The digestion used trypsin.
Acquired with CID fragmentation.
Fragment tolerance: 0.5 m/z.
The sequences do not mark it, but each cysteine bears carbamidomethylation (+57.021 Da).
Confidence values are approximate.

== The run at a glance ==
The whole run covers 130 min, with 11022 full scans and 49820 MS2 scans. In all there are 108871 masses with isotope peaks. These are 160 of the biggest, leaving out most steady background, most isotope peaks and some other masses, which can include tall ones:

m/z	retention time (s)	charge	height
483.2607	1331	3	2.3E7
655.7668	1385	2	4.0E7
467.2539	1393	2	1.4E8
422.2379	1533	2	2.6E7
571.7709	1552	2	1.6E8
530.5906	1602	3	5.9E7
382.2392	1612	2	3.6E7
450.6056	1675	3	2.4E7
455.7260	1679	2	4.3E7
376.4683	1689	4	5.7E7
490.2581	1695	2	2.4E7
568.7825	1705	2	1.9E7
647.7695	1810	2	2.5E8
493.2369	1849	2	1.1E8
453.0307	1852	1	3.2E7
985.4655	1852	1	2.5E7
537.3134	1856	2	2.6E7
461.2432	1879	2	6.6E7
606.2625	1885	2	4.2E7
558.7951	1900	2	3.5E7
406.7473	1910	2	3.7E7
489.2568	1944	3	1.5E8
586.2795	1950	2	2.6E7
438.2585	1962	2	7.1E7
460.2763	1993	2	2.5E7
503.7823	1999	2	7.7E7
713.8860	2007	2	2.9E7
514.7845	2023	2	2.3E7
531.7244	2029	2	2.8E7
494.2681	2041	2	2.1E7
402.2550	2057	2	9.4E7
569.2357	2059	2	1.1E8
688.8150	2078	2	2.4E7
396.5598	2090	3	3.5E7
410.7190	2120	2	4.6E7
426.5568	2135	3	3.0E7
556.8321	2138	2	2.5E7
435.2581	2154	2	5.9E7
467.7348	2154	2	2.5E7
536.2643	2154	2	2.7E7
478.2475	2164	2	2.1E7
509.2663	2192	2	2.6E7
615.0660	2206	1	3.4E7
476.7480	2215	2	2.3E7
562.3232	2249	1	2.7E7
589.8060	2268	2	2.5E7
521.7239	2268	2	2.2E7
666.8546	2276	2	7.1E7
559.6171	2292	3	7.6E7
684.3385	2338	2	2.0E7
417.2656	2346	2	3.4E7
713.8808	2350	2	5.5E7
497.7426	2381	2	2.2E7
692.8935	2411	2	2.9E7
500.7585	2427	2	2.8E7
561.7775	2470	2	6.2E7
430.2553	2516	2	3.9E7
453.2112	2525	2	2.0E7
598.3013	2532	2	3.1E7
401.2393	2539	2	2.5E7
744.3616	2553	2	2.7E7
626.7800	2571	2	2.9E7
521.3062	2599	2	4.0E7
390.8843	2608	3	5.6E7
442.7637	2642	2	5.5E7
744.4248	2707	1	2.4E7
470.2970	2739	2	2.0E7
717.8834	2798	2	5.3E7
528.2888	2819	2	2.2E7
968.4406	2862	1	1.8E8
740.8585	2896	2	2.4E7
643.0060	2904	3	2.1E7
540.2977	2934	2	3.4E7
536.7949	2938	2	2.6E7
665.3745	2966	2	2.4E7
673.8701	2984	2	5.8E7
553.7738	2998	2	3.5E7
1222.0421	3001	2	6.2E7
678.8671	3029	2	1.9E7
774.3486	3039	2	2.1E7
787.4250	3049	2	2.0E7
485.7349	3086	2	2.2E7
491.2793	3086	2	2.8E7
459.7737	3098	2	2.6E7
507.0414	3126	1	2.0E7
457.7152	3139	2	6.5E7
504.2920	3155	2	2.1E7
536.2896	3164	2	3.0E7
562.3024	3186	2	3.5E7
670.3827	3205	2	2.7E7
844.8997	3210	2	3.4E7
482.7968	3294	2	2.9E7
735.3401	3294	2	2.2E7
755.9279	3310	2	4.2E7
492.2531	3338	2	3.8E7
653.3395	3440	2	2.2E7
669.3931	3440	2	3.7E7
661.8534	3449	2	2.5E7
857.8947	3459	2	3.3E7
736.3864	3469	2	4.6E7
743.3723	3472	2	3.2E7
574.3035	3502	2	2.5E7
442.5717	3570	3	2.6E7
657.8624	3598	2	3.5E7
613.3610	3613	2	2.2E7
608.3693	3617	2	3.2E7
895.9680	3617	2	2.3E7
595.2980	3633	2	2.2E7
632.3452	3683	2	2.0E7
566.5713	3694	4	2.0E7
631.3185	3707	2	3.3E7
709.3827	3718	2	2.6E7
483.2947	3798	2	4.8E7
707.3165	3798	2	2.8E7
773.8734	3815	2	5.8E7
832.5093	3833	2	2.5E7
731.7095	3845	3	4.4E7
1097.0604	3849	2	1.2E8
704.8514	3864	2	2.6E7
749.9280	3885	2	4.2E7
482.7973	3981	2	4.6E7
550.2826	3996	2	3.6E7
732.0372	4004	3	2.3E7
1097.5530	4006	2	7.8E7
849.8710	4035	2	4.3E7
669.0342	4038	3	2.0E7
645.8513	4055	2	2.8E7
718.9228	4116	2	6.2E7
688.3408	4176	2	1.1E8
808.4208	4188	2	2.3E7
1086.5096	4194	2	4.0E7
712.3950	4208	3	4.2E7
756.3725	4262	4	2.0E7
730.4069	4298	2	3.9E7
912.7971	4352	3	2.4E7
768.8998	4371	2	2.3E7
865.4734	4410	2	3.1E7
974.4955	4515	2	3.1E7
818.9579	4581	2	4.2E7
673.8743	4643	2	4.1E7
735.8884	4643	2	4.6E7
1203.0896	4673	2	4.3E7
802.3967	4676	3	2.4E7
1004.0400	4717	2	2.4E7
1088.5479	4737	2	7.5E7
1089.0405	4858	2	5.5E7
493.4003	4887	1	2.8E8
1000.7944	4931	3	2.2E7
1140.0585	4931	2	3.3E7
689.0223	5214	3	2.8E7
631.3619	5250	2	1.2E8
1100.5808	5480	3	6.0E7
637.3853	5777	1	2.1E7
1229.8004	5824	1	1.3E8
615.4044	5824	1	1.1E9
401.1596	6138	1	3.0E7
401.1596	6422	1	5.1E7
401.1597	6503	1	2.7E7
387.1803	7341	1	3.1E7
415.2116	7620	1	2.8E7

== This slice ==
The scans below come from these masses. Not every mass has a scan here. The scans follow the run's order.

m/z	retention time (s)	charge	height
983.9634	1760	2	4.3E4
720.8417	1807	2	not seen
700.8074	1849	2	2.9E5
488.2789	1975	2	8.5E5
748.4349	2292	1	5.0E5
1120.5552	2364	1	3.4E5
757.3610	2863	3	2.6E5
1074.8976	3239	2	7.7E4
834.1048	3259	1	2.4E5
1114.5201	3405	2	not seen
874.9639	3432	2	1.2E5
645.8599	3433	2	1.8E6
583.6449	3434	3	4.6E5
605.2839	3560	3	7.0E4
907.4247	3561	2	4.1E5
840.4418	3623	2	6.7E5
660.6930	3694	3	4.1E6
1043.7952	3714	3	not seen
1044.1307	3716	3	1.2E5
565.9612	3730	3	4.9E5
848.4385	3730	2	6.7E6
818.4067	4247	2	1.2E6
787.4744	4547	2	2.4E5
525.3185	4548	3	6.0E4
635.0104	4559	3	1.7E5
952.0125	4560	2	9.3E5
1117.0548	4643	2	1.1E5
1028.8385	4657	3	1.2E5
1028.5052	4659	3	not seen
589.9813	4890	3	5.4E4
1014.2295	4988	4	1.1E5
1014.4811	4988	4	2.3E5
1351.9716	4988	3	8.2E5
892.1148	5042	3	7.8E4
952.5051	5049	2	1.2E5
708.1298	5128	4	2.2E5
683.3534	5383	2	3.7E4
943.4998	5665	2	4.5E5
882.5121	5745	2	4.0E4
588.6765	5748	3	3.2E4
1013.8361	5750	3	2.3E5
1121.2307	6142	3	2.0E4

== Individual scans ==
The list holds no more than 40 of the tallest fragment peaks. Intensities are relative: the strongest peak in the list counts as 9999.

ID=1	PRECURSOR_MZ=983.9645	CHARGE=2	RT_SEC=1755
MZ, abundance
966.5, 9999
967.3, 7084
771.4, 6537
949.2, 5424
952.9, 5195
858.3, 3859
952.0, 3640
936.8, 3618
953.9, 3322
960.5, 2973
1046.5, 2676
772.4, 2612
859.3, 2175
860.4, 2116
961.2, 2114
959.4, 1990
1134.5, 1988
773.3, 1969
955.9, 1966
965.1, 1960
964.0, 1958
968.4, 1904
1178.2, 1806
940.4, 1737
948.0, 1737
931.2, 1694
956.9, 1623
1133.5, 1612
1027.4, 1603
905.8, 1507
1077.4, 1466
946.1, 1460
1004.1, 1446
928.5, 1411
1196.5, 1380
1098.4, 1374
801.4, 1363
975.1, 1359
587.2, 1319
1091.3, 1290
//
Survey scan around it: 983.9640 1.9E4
Peptide call: TSGSEEAATSSTSPSPTTLR
P(correct): 90%
Alternatives: n/a
Peak annotations:
y5: 587.2
y7: 771.4
y7 M+1: 772.4
y8: 858.3
y8 M+1: 859.3
y9: 959.4
precursor-H2O++: 975.1
y10: 1046.5
b12-H2O: 1091.3
y11: 1133.5
b13: 1196.5

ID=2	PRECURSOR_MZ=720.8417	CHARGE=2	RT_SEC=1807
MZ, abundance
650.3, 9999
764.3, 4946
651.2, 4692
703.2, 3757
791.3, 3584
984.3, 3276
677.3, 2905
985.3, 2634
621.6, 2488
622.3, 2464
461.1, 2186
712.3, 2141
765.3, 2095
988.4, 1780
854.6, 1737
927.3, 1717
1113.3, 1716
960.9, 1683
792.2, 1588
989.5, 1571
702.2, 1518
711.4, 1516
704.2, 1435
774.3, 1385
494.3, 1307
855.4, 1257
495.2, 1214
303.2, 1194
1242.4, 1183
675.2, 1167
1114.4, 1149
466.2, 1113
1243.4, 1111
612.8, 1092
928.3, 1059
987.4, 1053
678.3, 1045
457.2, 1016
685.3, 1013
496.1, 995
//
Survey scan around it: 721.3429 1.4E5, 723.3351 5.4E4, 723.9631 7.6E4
Peptide call: VVEEGYNPSYGAR
P(correct): 99%
Alternatives: n/a
Peak annotations:
y3: 303.2
b4: 457.2
y4: 466.2
y11-H2O++: 612.8
y11++: 621.6
y6: 650.3
y6 M+1: 651.2
b6: 677.3
b6 M+1: 678.3
y7: 764.3
y7 M+1: 765.3
b7-NH3: 774.3
b7: 791.3
b7 M+1: 792.2
y8: 927.3
y8 M+1: 928.3
y9: 984.3
y10: 1113.3
y10 M+1: 1114.4
y11: 1242.4
y11 M+1: 1243.4

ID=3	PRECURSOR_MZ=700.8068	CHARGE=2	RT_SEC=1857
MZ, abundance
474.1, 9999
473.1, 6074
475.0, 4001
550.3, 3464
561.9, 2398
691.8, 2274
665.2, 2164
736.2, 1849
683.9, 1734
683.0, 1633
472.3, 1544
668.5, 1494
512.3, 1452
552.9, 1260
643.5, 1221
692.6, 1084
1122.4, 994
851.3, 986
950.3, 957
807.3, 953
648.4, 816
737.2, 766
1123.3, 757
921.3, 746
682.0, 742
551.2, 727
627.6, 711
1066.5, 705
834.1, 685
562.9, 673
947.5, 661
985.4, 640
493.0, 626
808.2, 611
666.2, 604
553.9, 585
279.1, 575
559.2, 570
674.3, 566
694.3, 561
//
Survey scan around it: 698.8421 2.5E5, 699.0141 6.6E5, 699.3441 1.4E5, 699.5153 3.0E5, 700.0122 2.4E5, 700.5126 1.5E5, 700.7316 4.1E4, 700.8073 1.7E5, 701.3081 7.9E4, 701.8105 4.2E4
Peptide call: FETTGEGESCKR
P(correct): 30%
Alternatives: YNGKSLCDDSNK (25%)
More than one sequence is compatible with the scan.
Peak annotations for the first candidate:
y9++: 512.3
y4: 550.3
y4 M+1: 551.2
b6: 665.2
b6 M+1: 666.2
precursor-H2O++: 691.8
precursor-NH3++: 692.6
a7: 694.3
y6: 736.2
y6 M+1: 737.2
b8: 851.3
b9-NH3: 921.3

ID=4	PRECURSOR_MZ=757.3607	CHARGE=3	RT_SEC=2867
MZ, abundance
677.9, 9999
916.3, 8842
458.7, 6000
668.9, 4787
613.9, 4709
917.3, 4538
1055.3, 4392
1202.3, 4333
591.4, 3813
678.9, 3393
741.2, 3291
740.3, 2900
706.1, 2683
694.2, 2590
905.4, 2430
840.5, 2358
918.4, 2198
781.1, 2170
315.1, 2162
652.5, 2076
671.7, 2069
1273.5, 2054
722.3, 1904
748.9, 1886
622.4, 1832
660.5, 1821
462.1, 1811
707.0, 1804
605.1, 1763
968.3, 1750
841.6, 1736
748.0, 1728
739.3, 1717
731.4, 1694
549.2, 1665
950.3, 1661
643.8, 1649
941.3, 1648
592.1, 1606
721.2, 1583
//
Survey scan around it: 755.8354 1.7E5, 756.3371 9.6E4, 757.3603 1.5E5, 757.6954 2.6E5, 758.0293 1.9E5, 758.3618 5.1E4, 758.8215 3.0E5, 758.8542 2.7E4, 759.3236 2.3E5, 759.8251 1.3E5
Peptide call: AHAESVNLQFEQPLDEDTAR
P(correct): 90%
Alternatives: n/a
Peak annotations:
y8++: 458.7
y4: 462.1
b10++: 549.2
y5: 591.4
b11++: 613.9
b12-H2O++: 668.9
b12++: 677.9
y6: 706.1
b15++: 840.5
b16++: 905.4
y8: 916.3
y8 M+1: 917.3
b9: 950.3

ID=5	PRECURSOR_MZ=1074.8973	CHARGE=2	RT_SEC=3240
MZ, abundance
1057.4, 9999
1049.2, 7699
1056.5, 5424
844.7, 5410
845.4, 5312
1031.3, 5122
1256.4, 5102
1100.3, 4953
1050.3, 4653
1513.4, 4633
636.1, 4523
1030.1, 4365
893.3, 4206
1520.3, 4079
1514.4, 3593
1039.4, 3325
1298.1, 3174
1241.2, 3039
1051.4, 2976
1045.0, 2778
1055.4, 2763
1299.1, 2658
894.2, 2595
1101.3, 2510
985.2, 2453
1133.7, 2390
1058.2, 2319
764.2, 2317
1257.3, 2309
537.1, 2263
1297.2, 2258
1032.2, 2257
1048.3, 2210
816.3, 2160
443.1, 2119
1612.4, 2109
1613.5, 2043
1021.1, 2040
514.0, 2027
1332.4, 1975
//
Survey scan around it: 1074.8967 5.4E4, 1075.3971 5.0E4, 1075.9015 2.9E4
Peptide call: DYEEVGAEGVEGEDDDEEY
P(correct): 90%
Alternatives: n/a
Peak annotations:
b4: 537.1
b5: 636.1
b7: 764.2
b8: 893.3
b8 M+1: 894.2
b10-H2O: 1031.3
b10-H2O M+1: 1032.2
b10: 1049.2
b10 M+1: 1050.3
y9: 1100.3
y9 M+1: 1101.3
y11: 1256.4
y11 M+1: 1257.3
y14: 1513.4
y14 M+1: 1514.4
y15: 1612.4
y15 M+1: 1613.5

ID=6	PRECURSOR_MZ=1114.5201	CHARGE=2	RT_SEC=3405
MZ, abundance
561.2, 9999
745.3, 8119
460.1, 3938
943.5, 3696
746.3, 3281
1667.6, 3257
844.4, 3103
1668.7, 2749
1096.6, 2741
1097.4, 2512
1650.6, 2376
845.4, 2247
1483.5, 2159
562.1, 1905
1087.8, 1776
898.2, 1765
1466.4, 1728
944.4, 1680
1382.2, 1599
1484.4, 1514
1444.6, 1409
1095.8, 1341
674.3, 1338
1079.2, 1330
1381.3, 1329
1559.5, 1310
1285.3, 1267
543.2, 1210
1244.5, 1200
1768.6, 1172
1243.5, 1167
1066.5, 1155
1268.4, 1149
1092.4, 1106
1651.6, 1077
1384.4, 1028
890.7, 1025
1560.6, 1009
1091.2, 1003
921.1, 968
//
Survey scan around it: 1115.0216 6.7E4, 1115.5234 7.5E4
Peptide call: YEDNFDSNSNVVVAITPTDK
P(correct): 90%
Alternatives: n/a
Peak annotations:
y4: 460.1
y5-H2O: 543.2
y5: 561.2
y5 M+1: 562.1
y6: 674.3
y7: 745.3
y7 M+1: 746.3
y8: 844.4
y9: 943.5
y9 M+1: 944.4
y12: 1243.5
b11-NH3: 1268.4
b11: 1285.3
b12: 1384.4
y14: 1444.6
b13: 1483.5
b13 M+1: 1484.4
b15-NH3: 1650.6
b15-NH3 M+1: 1651.6
b15: 1667.6
b15 M+1: 1668.7
b16: 1768.6

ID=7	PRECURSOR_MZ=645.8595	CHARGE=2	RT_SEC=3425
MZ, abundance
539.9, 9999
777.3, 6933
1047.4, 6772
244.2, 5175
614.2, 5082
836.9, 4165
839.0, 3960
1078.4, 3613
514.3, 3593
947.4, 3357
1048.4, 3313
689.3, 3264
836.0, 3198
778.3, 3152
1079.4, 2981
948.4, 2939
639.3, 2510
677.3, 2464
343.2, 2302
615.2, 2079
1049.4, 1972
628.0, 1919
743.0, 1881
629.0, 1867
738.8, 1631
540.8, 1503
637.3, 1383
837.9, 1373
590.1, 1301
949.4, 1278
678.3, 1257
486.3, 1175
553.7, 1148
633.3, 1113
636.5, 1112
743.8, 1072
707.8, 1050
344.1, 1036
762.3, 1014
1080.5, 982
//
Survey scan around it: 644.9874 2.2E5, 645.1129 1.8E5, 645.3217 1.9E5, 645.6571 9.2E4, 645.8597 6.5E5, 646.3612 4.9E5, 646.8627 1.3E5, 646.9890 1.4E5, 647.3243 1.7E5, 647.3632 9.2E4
Peptide call: IVMGLYGDVVPK
P(correct): 99%
Alternatives: n/a
Peak annotations:
y2: 244.2
y3: 343.2
b3: 344.1
a5: 486.3
b5: 514.3
y10++: 539.9
y6: 614.2
y6 M+1: 615.2
b6: 677.3
b6 M+1: 678.3
y7: 777.3
y7 M+1: 778.3
y9: 947.4
b10: 1047.4
b10 M+1: 1048.4
y10: 1078.4
y10 M+1: 1079.4

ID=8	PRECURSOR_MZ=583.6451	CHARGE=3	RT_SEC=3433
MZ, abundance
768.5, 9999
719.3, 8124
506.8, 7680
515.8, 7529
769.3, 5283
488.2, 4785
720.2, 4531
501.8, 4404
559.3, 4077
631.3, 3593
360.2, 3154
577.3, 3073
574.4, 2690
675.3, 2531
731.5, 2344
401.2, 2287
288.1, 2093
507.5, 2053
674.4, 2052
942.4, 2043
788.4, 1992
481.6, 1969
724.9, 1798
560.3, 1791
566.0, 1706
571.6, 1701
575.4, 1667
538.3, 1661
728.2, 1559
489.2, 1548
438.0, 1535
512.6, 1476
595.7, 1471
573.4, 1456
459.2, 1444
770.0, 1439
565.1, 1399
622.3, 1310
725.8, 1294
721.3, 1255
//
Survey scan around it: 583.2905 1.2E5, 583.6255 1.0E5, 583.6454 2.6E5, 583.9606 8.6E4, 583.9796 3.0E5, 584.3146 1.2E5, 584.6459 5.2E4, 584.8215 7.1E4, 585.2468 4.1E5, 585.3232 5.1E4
Peptide call: SKIESELSGVCASILR
P(correct): 99%
Alternatives: n/a
Peak annotations:
y2: 288.1
y6++: 360.2
y3: 401.2
b8++ or y8++: 438.0
y9++: 481.6
y4: 488.2
y4 M+1: 489.2
b10-H2O++: 506.8
b10++: 515.8
y10++: 538.3
y5: 559.3
y5 M+1: 560.3
b11++: 595.7
b12-H2O++: 622.3
b12++: 631.3
b13++: 675.3
y6: 719.3
y6 M+1: 720.2
b14++: 731.5

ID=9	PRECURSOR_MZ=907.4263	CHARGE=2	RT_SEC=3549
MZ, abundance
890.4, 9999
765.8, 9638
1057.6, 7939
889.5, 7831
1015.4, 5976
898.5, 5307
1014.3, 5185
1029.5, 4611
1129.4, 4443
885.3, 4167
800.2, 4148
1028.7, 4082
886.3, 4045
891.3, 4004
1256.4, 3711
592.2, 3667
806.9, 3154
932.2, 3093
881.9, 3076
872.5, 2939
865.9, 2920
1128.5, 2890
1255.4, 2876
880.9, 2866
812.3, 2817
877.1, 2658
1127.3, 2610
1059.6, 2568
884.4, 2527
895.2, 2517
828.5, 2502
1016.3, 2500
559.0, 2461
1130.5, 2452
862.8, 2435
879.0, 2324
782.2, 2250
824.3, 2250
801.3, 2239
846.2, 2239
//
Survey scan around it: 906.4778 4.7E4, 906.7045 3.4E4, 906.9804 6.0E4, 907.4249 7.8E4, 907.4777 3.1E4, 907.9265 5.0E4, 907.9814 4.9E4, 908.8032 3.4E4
Peptide call: ASWDVQIDSGYTAICK
P(correct): 90%
Alternatives: n/a
Peak annotations:
b5: 559.0
y5: 592.2
b7-H2O: 782.2
b7: 800.2
b7 M+1: 801.3
y7: 812.3
y14++: 828.5
y15-H2O++: 862.8
precursor-H2O++: 898.5
y9: 1014.3
y10: 1127.3
y11: 1255.4

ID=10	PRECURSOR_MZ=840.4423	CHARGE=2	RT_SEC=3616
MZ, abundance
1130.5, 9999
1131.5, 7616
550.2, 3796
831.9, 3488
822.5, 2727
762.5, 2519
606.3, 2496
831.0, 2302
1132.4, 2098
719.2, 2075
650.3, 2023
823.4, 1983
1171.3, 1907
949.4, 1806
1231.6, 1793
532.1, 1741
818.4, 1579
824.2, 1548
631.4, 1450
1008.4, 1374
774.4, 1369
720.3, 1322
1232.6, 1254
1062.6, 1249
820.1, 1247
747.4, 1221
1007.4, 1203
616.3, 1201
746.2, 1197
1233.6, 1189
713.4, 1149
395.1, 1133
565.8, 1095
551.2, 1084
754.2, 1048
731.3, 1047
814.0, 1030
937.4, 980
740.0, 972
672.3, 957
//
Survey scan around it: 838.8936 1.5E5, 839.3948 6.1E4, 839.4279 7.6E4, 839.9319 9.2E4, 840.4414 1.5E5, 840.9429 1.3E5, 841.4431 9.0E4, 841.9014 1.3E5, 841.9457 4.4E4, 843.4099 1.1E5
Peptide call: GVYETPGGTVLFNAVR
P(correct): 90%
Alternatives: n/a
Peak annotations:
b5-H2O: 532.1
b5: 550.2
b5 M+1: 551.2
y11++: 565.8
y5: 606.3
y12++: 616.3
y6: 719.2
y14++: 762.5
y7: 818.4
y11: 1130.5
y11 M+1: 1131.5
y12: 1231.6
y12 M+1: 1232.6

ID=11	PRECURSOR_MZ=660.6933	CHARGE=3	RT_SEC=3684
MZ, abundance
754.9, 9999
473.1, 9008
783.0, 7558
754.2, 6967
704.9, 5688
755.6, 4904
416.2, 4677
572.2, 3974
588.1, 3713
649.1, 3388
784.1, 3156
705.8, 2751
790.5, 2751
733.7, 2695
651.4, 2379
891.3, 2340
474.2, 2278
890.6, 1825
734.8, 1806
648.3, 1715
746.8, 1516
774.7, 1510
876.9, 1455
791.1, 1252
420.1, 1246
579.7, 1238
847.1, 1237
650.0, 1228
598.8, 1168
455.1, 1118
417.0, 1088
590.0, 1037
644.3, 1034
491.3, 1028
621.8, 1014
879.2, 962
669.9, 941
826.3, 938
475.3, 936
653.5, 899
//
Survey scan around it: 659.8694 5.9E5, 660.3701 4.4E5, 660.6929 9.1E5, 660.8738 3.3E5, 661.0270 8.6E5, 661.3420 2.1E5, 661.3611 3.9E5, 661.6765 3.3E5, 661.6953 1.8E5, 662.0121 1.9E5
Peptide call: NEN[+0.9840]GKEVPLTLVLVGPDGK
P(correct): 60%
Alternatives: N[+0.9840]ENGKEVPLTLVLVGPDGK (25%)
Positional isomers that this scan does not fully resolve.
Peak annotations for the first candidate:
y4: 416.2
y4 M+1: 417.0
y5: 473.1
y5 M+1: 474.2
y6: 572.2
b11++: 598.8
b12++: 648.3
b13++: 704.9
b14++: 754.9
y15++ or b15++: 783.0

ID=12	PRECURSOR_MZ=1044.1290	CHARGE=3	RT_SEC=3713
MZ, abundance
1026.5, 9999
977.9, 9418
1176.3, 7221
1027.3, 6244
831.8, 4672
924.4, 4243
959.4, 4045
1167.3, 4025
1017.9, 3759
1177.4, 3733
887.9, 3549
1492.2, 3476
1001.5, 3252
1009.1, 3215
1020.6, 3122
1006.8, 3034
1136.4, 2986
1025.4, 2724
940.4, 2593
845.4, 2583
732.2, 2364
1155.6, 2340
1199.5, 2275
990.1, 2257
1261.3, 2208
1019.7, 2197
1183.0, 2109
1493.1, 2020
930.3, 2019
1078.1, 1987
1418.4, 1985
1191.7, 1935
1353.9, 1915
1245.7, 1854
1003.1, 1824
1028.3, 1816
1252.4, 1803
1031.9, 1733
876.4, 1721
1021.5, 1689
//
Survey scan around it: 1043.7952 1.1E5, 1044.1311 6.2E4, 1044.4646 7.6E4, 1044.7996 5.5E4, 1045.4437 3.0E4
Peptide call: AGACSTCAGQLVSGEVDQSDGSFLDDNQIK with an M+1 precursor
P(correct): 50%
Alternatives: n/a
Peak annotations:
y6: 732.2
y7: 845.4
y18++: 977.9
y10: 1136.4
b12 or y22++: 1176.3
b24++: 1199.5
b29++: 1492.2

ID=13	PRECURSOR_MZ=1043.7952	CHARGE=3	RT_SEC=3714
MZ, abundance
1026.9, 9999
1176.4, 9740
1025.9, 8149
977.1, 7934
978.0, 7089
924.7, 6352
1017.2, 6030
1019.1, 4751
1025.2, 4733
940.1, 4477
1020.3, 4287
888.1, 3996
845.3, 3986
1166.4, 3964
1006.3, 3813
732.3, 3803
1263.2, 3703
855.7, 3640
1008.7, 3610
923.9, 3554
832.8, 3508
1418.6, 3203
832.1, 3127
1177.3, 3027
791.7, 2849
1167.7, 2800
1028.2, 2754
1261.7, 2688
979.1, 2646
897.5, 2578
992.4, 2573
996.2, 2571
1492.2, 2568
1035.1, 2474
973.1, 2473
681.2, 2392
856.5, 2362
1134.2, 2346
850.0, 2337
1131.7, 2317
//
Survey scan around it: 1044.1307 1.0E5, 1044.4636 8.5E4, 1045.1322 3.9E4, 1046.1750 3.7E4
Peptide call: AGACSTCAGQLVSGEVDQSDGSFLDDNQIK
P(correct): 60%
Alternatives: n/a
Peak annotations:
y6: 732.3
y14++: 791.7
b17++: 832.8
y7: 845.3
b19++: 940.1
y18++: 977.1
y8: 992.4
b21++: 1025.9
y19++: 1026.9
b23-H2O++: 1134.2
b12 or y22++: 1176.4
b29++ or y28-H2O++: 1492.2

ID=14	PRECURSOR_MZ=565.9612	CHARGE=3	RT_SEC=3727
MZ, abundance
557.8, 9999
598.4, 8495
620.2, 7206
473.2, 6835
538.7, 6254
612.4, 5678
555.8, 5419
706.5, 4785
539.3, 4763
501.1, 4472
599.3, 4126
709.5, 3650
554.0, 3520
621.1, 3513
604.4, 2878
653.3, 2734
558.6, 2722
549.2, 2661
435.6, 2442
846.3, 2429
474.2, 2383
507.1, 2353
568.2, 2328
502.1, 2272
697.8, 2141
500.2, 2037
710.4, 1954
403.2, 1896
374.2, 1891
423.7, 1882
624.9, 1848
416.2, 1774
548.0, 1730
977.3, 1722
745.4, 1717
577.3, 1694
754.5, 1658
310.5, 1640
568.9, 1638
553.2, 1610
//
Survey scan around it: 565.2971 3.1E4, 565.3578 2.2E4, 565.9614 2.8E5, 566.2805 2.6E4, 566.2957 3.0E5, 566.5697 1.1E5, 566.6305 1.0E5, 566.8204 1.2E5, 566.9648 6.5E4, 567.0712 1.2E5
Peptide call: STALQPYSEVFGLQR
P(correct): 99%
Alternatives: n/a
Peak annotations:
y3: 416.2
y4: 473.2
y4 M+1: 474.2
b5: 501.1
b10++: 538.7
y10++: 598.4
b11++: 612.4
y5: 620.2
y5 M+1: 621.1
y11-H2O++: 653.3
b13++: 697.8
y13-H2O++: 745.4
y13++: 754.5
b9: 977.3

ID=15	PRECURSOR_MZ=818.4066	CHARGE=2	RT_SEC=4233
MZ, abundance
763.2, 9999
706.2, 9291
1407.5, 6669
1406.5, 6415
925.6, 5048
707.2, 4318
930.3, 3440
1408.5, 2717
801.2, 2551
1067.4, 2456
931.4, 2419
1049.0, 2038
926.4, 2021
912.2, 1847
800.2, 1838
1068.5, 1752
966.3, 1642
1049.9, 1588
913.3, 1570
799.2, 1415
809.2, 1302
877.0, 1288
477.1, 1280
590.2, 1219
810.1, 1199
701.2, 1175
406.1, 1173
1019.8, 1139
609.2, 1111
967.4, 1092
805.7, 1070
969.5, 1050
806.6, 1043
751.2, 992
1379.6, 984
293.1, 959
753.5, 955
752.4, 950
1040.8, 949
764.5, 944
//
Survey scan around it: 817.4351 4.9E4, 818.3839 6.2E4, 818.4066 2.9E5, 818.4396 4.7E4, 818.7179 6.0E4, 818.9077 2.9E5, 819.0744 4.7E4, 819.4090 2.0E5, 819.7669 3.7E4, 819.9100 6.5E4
Peptide call: YELYTFIPHEIPN
P(correct): 99%
Alternatives: n/a
Peak annotations:
b2: 293.1
b3: 406.1
y5: 609.2
y6: 706.2
y6 M+1: 707.2
b6-H2O: 799.2
y7-H2O: 801.2
precursor-H2O++: 809.2
b7-H2O: 912.2
b7: 930.3
b7 M+1: 931.4
y8: 966.3
y8 M+1: 967.4
y9: 1067.4
y9 M+1: 1068.5
b11: 1406.5
b11 M+1: 1407.5

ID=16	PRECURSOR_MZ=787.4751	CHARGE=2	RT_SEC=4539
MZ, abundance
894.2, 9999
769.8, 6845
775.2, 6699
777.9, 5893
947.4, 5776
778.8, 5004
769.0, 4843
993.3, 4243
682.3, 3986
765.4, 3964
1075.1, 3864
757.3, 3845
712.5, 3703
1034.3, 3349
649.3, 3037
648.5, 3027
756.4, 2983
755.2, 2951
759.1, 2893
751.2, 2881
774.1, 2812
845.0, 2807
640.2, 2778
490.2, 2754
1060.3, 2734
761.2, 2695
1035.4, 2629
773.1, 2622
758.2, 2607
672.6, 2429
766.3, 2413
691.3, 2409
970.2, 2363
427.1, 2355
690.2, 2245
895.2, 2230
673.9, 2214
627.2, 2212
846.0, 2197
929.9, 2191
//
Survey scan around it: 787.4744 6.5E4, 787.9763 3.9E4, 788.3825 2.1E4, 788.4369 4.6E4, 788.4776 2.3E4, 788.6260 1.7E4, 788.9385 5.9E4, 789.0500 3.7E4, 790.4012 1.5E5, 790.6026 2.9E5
Peptide call: TLLVLSGVTSLETLK
P(correct): 90%
Alternatives: n/a
Peak annotations:
b4: 427.1
y4: 490.2
b6: 627.2
y6: 690.2
b8-H2O: 765.4
b8-H2O M+1: 766.3
y9: 947.4
y10: 1034.3
y10 M+1: 1035.4

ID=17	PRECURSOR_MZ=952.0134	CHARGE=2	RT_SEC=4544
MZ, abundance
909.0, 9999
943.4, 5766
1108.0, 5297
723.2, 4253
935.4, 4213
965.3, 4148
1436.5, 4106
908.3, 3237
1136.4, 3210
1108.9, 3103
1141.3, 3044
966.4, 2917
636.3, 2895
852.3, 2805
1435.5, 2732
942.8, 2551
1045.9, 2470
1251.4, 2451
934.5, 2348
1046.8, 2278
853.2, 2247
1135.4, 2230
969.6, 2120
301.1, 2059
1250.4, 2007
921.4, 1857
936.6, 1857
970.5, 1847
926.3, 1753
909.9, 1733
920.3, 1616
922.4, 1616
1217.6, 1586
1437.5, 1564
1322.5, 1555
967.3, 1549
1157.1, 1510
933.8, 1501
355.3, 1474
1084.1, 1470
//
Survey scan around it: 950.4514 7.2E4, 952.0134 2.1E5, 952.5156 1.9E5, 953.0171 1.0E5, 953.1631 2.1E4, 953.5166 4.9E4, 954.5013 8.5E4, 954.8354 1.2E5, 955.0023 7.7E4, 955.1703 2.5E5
Peptide call: QLLINADGIIESTFSPGK
P(correct): 99%
Alternatives: n/a
Peak annotations:
y3: 301.1
b3: 355.3
y6 or b6-NH3: 636.3
y7: 723.2
y8: 852.3
b9-H2O: 920.3
b9-NH3: 921.4
precursor-H2O++: 942.8
y9: 965.3
y9 M+1: 966.4
y11: 1135.4
y12: 1250.4
y14: 1435.5

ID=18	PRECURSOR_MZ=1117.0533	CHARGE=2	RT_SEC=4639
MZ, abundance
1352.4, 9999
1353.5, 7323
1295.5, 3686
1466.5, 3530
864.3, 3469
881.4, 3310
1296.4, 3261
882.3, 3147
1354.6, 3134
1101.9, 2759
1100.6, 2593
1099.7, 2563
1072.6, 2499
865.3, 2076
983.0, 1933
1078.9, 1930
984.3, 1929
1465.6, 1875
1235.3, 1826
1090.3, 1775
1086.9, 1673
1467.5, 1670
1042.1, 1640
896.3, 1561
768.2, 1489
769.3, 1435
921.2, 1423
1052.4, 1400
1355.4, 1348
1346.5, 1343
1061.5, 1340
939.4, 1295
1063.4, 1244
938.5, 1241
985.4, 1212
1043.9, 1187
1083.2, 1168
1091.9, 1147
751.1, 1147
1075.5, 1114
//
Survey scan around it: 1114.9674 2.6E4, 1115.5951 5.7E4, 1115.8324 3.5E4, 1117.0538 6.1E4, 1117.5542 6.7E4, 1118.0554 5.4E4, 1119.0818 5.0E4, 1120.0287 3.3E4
Peptide call: YFNVMILGPSQSPYEGGVFK
P(correct): 60%
Alternatives: n/a
Peak annotations:
b6-NH3: 751.1
b6: 768.2
b7-NH3: 864.3
b7-NH3 M+1: 865.3
b7: 881.4
y8: 896.3
y12: 1295.5
y12 M+1: 1296.4
y13: 1352.4
y13 M+1: 1353.5
y14: 1465.6

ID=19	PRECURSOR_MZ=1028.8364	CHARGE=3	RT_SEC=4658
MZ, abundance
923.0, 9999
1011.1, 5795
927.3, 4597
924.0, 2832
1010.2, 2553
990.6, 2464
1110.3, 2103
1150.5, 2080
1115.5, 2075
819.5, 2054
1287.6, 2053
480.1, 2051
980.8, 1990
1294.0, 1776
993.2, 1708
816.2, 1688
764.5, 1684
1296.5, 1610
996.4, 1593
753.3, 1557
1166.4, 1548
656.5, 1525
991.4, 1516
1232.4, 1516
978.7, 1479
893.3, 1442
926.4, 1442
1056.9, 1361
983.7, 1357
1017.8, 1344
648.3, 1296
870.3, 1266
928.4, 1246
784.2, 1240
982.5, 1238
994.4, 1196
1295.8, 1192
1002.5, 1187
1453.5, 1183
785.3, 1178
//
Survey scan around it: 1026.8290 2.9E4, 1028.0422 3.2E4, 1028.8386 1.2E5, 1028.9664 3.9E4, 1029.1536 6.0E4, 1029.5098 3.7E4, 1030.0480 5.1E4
Peptide call: SNQYPNTSLVQIEGVNTQEEVSWYLGK with an M+1 precursor
P(correct): 70%
Alternatives: SNQYPN[+0.9840]TSLVQIEGVNTQEEVSWYLGK (5%); SN[+0.9840]QYPNTSLVQIEGVNTQEEVSWYLGK (5%)
The extra dalton could be deamidation or an isotope peak.
Peak annotations for the first candidate:
y4: 480.1
y5-H2O: 648.3
y6: 753.3
b15++: 816.2
y15++: 870.3
b17++: 923.0
y16++: 926.4
y17++: 990.6
y9: 1110.3
b21++: 1166.4
b11: 1232.4
y23++: 1296.5
y12: 1453.5

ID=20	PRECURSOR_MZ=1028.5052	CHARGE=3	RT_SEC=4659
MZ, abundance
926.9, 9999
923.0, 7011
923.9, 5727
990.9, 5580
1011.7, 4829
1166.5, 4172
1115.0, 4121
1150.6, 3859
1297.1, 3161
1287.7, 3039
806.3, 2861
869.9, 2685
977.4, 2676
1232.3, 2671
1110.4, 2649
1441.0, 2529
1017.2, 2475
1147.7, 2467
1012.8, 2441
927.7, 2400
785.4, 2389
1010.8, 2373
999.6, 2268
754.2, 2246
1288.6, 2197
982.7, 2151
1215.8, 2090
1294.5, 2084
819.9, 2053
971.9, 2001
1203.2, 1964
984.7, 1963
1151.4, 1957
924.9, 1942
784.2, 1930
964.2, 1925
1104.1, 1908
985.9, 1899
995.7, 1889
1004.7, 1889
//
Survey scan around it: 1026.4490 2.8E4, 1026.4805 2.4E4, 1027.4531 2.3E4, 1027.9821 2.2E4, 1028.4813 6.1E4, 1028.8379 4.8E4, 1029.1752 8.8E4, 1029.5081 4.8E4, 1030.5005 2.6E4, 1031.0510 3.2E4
Peptide call: SNQYPNTSLVQIEGVNTQEEVSWYLGK
P(correct): 60%
Alternatives: n/a
Peak annotations:
y15++: 869.9
y16++: 926.9
a9: 977.4
y17++: 990.9
y9: 1110.4
b21++: 1166.5
b25++: 1441.0

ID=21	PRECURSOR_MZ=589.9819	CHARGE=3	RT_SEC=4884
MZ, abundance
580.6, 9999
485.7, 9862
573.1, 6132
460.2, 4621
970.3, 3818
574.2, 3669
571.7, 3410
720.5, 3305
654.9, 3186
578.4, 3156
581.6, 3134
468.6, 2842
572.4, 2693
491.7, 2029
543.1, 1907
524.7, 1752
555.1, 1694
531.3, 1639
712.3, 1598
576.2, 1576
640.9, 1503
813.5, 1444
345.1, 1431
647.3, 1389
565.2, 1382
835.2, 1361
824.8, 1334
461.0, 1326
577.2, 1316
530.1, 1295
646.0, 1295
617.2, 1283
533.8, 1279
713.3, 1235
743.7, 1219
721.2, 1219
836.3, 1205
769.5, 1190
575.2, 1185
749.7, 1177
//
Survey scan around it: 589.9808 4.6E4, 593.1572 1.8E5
Peptide call: TDKLQSLFDFIDIGR
P(correct): 99%
Alternatives: n/a
Peak annotations:
y3 or b3: 345.1
y4: 460.2
y4 M+1: 461.0
y8++: 491.7
b9++: 524.7
y5: 573.1
b11++: 654.9
y12++ or b12++: 712.3
y6: 720.5

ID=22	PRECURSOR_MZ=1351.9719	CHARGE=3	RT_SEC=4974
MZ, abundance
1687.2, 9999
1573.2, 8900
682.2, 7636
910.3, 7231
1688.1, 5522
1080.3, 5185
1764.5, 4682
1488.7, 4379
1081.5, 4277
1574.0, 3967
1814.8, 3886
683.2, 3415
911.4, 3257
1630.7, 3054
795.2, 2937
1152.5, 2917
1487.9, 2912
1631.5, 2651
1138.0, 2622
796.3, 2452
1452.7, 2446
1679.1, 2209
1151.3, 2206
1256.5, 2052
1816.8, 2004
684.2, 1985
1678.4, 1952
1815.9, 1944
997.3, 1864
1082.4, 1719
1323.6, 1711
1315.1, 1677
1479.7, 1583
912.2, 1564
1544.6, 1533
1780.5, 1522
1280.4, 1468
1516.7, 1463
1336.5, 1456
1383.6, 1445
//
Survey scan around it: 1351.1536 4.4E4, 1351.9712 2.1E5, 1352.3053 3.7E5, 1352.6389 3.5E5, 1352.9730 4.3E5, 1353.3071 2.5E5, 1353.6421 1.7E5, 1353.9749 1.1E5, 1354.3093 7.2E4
Peptide call: VTLITPSGKQEVECPDDQ[+0.9840]YILDAAEEAGIDLPYSCR
P(correct): 55%
Alternatives: VTLITPSGKQ[+0.9840]EVECPDDQYILDAAEEAGIDLPYSCR (20%)
Positional isomers that this scan does not fully resolve.
Peak annotations for the first candidate:
y5: 682.2
y5 M+1: 683.2
y6: 795.2
y7: 910.3
y7 M+1: 911.4
y9: 1080.3
b20++: 1138.0
y10: 1151.3
y22++: 1256.5
y11: 1280.4
b24++: 1323.6
y23++: 1336.5
b26++: 1452.7
b27++: 1487.9
b29++: 1573.2
b30++: 1630.7
b31++: 1687.2

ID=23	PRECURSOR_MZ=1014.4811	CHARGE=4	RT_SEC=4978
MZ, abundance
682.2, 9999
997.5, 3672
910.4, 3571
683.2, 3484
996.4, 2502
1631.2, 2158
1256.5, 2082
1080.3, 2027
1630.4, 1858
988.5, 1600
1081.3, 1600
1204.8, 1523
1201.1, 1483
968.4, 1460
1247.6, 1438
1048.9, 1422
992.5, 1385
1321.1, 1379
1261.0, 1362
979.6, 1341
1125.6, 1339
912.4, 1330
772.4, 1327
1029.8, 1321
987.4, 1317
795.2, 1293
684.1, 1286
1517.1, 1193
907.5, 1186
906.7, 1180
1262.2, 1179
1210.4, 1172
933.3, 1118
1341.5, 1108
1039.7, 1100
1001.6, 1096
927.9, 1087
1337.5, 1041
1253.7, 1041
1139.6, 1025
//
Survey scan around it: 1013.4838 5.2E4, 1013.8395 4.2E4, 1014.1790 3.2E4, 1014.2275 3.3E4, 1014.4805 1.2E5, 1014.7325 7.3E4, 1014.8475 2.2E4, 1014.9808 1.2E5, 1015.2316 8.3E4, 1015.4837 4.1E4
Peptide call: VTLITPSGKQEVECPDDQ[+0.9840]YILDAAEEAGIDLPYSCR with an M+1 precursor
P(correct): 60%
Alternatives: VTLITPSGKQ[+0.9840]EVECPDDQYILDAAEEAGIDLPYSCR with an M+1 precursor (20%); VTLITPSGKQEVECPDDQYILDAAEEAGIDLPYSCR with an M+2 precursor (10%)
The extra dalton could be deamidation or an isotope peak.
Peak annotations for the first candidate:
y5: 682.2
y5 M+1: 683.2
y6: 795.2
y7: 910.4
a10: 997.5
y9: 1080.3
y33+++ or y22-H2O++: 1247.6
b12: 1253.7
y22++: 1256.5
b30++: 1630.4

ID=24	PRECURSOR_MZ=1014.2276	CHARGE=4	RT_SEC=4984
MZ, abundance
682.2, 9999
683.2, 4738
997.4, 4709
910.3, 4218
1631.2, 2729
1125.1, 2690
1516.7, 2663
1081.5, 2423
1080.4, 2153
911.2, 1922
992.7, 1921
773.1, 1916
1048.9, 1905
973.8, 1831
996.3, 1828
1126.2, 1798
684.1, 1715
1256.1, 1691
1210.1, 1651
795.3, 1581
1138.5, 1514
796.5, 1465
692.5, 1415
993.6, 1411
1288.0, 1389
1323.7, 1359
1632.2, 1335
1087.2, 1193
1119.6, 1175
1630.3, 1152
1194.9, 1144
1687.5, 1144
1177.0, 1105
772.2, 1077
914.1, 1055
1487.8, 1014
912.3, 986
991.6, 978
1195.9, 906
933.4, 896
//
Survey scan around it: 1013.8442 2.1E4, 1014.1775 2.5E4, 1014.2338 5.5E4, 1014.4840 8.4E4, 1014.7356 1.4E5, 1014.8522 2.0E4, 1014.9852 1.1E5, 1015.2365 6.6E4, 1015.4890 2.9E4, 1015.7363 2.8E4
Peptide call: VTLITPSGKQ[+0.9840]EVECPDDQYILDAAEEAGIDLPYSCR
P(correct): 65%
Alternatives: VTLITPSGKQEVECPDDQ[+0.9840]YILDAAEEAGIDLPYSCR (5%)
Positional isomers that this scan does not fully resolve.
Peak annotations for the first candidate:
y5: 682.2
y5 M+1: 683.2
b13++: 692.5
b14++: 772.2
y6: 795.3
y7: 910.3
y7 M+1: 911.2
y9: 1080.4
b19++: 1081.5
b11-NH3 or b20++: 1138.5
b21++: 1194.9
y32+++: 1210.1
y22++: 1256.1
b23++: 1288.0
b27++: 1487.8
b28++: 1516.7
b30++: 1630.3

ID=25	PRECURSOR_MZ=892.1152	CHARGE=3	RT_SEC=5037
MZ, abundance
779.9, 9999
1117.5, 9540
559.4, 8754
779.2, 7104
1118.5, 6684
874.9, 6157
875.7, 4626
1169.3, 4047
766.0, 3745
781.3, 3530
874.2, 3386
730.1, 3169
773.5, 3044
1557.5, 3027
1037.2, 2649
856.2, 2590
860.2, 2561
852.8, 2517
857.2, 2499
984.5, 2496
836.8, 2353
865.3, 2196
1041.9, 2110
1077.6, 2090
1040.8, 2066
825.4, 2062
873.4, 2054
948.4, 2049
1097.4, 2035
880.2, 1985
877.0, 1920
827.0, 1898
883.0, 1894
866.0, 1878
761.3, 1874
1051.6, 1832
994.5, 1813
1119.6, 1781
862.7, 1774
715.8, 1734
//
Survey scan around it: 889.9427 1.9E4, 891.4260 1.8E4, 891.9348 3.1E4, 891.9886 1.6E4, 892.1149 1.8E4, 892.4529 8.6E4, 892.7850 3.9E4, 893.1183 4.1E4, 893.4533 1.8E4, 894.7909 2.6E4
Peptide call: DFFIAGESYAGHYVPQLSQLIYR
P(correct): 90%
Alternatives: n/a
Peak annotations:
y9++: 559.4
b13++: 730.1
y6-H2O: 761.3
y6 or b14++: 779.2
b16-H2O++: 883.0
b17++ or y16++: 948.4
y18++: 1040.8
y9: 1117.5
y9 M+1: 1118.5
b21++: 1169.3
b14: 1557.5

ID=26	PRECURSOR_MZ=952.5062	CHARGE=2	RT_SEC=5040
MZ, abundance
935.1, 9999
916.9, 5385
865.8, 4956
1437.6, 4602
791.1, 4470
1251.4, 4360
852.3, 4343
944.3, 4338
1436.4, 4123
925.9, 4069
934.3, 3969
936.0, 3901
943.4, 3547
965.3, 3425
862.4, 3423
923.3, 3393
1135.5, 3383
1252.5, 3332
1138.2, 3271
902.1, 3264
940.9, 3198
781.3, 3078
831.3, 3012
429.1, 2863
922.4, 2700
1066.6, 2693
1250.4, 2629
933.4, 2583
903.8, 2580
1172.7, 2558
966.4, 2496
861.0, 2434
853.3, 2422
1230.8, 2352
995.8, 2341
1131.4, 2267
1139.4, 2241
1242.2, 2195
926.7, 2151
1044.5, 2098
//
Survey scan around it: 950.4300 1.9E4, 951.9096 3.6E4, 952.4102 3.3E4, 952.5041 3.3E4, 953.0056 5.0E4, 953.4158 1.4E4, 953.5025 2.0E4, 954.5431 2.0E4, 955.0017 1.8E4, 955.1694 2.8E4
Against scan 17, the neutral mass is about 0.99 Da heavier. Shared peaks include that scan's y8, y9, y11 and y12.
Peptide call: QLLIN[+0.9840]ADGIIESTFSPGK
P(correct): 50%
Alternatives: n/a
Peak annotations:
y8: 852.3
y8 M+1: 853.3
b9-NH3: 922.4
precursor-H2O++: 943.4
y9: 965.3
y9 M+1: 966.4
y11: 1135.5
y12: 1250.4
y14: 1436.4
y14 M+1: 1437.6

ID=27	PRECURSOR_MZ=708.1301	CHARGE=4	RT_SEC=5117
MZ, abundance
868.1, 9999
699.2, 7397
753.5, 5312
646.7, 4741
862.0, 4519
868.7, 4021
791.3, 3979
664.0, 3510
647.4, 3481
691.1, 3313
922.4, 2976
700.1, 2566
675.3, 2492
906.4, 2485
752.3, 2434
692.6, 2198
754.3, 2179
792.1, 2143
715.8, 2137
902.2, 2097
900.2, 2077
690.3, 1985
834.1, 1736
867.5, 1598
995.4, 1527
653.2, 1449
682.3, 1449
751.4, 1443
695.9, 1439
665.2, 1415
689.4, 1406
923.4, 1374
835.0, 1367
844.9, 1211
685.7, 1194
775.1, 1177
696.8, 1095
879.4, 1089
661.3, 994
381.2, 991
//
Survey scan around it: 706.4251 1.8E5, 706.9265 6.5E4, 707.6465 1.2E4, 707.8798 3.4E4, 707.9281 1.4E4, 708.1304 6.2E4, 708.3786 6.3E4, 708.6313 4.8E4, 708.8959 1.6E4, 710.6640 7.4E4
Peptide call: LNTEILGVSVDSVFSHLAWIQTDRK with an M+1 precursor
P(correct): 98%
Alternatives: n/a
Peak annotations:
y5: 647.4
y17+++: 664.0
y19+++: 715.8
y12++: 751.4
y20+++: 753.5
y21+++: 791.3
y14++: 844.9
y23+++: 868.1
y15++: 902.2
y17++: 995.4

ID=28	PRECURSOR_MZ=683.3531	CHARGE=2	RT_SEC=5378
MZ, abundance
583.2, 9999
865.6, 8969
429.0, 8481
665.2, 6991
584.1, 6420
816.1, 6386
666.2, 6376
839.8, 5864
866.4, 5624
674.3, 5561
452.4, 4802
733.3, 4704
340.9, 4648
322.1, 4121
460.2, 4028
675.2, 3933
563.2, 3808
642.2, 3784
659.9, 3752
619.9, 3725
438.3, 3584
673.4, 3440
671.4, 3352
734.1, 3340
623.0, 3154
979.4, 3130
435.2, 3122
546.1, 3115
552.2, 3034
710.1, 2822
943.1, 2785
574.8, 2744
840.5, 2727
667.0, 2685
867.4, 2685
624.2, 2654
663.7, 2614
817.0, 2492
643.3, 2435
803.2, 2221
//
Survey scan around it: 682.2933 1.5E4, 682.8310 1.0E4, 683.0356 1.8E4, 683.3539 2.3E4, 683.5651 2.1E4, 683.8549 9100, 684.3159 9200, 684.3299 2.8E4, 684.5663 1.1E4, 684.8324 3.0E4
Peptide call: SLWDMGLQLFR
P(correct): 99%
Alternatives: n/a
Peak annotations:
y2: 322.1
y3: 435.2
y4: 563.2
y9++: 583.2
precursor-H2O++: 674.3
y6: 733.3
b7: 803.2
y8: 979.4

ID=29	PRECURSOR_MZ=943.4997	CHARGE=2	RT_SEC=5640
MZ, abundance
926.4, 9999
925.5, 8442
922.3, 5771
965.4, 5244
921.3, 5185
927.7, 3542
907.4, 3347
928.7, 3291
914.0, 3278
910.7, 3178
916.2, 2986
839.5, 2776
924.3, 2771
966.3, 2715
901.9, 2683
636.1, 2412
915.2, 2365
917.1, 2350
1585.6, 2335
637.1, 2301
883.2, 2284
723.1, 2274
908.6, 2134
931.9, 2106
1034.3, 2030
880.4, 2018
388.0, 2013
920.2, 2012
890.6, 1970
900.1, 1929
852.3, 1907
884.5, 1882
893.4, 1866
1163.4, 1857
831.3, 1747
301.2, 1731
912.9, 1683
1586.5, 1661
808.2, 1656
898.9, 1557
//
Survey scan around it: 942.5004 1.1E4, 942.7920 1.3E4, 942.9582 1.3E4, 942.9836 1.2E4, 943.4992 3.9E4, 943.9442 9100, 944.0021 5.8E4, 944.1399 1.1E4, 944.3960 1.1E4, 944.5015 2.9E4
Compared with scan 17, this peptide measures about 17.03 Da lighter. Shared peaks include that scan's y3, y7, y8 and y9.
Peptide call: [-17.0265]-QLLINADGIIESTFSPGK
P(correct): 90%
Alternatives: n/a
Peak annotations:
y3: 301.2
y4: 388.0
y6 or b6: 636.1
y7: 723.1
b8: 808.2
y16++: 831.3
y8: 852.3
b9: 921.3
y9: 965.4
y9 M+1: 966.3
b10: 1034.3
b11: 1163.4
b15: 1585.6
b15 M+1: 1586.5

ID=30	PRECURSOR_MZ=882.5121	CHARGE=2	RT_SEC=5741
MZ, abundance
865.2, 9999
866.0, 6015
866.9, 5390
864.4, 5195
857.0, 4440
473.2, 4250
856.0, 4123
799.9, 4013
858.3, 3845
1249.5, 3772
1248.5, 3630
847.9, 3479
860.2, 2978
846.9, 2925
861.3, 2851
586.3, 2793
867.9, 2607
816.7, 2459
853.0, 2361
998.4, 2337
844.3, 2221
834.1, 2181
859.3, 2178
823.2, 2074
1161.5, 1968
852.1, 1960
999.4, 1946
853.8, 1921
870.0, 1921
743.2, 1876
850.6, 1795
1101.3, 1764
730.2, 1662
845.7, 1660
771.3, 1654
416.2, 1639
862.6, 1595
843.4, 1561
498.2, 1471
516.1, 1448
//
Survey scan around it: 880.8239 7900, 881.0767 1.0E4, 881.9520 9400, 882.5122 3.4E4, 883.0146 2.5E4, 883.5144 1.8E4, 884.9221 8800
Peptide call: STITISYIDAILGAVVK
P(correct): 90%
Alternatives: n/a
Peak annotations:
y4: 416.2
y5: 473.2
b5-H2O: 498.2
b5: 516.1
y6: 586.3
y10: 998.4
y11: 1161.5
y12: 1248.5

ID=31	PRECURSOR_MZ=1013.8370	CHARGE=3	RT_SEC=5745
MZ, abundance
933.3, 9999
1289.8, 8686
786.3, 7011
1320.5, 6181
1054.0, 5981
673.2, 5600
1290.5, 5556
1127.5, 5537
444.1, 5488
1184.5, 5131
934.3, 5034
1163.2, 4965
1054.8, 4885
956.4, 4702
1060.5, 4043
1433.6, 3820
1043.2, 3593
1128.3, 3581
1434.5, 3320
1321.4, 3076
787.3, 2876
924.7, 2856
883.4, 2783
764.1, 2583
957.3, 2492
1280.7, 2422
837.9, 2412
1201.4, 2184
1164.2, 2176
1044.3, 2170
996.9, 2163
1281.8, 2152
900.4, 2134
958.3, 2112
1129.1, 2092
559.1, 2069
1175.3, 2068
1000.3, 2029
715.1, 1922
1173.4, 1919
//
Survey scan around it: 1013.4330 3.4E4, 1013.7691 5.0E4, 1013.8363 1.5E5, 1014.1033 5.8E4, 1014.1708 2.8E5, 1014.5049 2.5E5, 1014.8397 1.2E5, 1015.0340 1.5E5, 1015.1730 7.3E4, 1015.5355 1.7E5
Peptide call: TAFAAPGVAFPGNPFDFSAMSGLLNDPSIK
P(correct): 90%
Alternatives: n/a
Peak annotations:
y4: 444.1
b6 or y5: 559.1
y6: 673.2
b8: 715.1
y7 or b9: 786.3
b10 or b19++: 933.3
y9: 956.4
y9 M+1: 957.3
y19-NH3++ or y19-H2O++: 996.9
y20++: 1054.0
y21++ or b23++: 1127.5
y22++: 1163.2
a13: 1173.4
b24++ or b13-NH3: 1184.5
b13: 1201.4
y25-H2O++: 1280.7
y25++: 1289.8

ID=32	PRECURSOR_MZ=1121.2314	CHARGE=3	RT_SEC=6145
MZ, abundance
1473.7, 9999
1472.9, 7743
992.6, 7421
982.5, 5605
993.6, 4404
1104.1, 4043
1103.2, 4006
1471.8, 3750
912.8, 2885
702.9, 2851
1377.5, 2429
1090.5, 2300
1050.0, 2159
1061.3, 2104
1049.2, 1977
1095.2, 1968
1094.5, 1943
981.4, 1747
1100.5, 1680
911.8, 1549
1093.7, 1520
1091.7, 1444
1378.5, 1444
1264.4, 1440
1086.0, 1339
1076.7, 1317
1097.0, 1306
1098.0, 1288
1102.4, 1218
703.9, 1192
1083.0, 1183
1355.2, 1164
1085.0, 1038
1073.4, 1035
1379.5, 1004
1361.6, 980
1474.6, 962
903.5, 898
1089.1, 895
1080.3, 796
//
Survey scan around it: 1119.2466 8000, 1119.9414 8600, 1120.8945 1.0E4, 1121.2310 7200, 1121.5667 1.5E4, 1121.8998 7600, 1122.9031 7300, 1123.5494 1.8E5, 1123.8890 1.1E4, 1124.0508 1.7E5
Peptide call: VFDAEGNFLTGLIPNSYACLGNMQYLILAR with an M+1 precursor
P(correct): 45%
Alternatives: n/a
Peak annotations:
y17++: 992.6
y18++: 1049.2
b20-H2O++: 1083.0
b10: 1094.5
b12: 1264.4
b13: 1377.5
b13 M+1: 1378.5

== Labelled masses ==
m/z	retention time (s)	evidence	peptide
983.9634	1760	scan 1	TSGSEEAATSSTSPSPTTLR
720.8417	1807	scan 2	VVEEGYNPSYGAR
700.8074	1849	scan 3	FETTGEGESCKR (only a guess)
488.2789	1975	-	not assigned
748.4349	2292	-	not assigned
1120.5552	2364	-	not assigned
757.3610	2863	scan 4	AHAESVNLQFEQPLDEDTAR
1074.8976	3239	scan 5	DYEEVGAEGVEGEDDDEEY
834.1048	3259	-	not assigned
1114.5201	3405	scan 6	YEDNFDSNSNVVVAITPTDK
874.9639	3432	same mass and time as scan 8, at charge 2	SKIESELSGVCASILR
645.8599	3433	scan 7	IVMGLYGDVVPK
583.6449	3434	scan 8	SKIESELSGVCASILR
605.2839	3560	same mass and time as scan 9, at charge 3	ASWDVQIDSGYTAICK
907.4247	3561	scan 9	ASWDVQIDSGYTAICK
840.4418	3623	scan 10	GVYETPGGTVLFNAVR
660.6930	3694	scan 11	NEN[+0.9840]GKEVPLTLVLVGPDGK (site uncertain)
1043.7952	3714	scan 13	AGACSTCAGQLVSGEVDQSDGSFLDDNQIK (uncertain)
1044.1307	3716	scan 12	AGACSTCAGQLVSGEVDQSDGSFLDDNQIK with an M+1 precursor (uncertain)
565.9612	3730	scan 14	STALQPYSEVFGLQR
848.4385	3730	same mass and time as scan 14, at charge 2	STALQPYSEVFGLQR
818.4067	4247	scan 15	YELYTFIPHEIPN
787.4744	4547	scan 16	TLLVLSGVTSLETLK
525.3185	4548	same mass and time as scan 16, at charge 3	TLLVLSGVTSLETLK
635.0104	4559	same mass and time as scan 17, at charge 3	QLLINADGIIESTFSPGK
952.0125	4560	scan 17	QLLINADGIIESTFSPGK
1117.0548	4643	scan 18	YFNVMILGPSQSPYEGGVFK (uncertain)
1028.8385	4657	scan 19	SNQYPNTSLVQIEGVNTQEEVSWYLGK with an M+1 precursor (uncertain)
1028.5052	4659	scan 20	SNQYPNTSLVQIEGVNTQEEVSWYLGK (uncertain)
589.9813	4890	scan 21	TDKLQSLFDFIDIGR
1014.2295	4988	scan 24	VTLITPSGKQ[+0.9840]EVECPDDQYILDAAEEAGIDLPYSCR (uncertain)
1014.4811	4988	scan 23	VTLITPSGKQEVECPDDQ[+0.9840]YILDAAEEAGIDLPYSCR with an M+1 precursor (uncertain)
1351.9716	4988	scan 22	VTLITPSGKQEVECPDDQ[+0.9840]YILDAAEEAGIDLPYSCR (uncertain)
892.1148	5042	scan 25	DFFIAGESYAGHYVPQLSQLIYR
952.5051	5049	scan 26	QLLIN[+0.9840]ADGIIESTFSPGK (uncertain)
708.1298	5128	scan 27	LNTEILGVSVDSVFSHLAWIQTDRK with an M+1 precursor
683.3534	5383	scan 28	SLWDMGLQLFR
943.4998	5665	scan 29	[-17.0265]-QLLINADGIIESTFSPGK
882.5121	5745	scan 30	STITISYIDAILGAVVK
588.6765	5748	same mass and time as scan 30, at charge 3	STITISYIDAILGAVVK
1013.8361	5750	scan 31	TAFAAPGVAFPGNPFDFSAMSGLLNDPSIK
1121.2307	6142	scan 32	VFDAEGNFLTGLIPNSYACLGNMQYLILAR with an M+1 precursor (only a guess)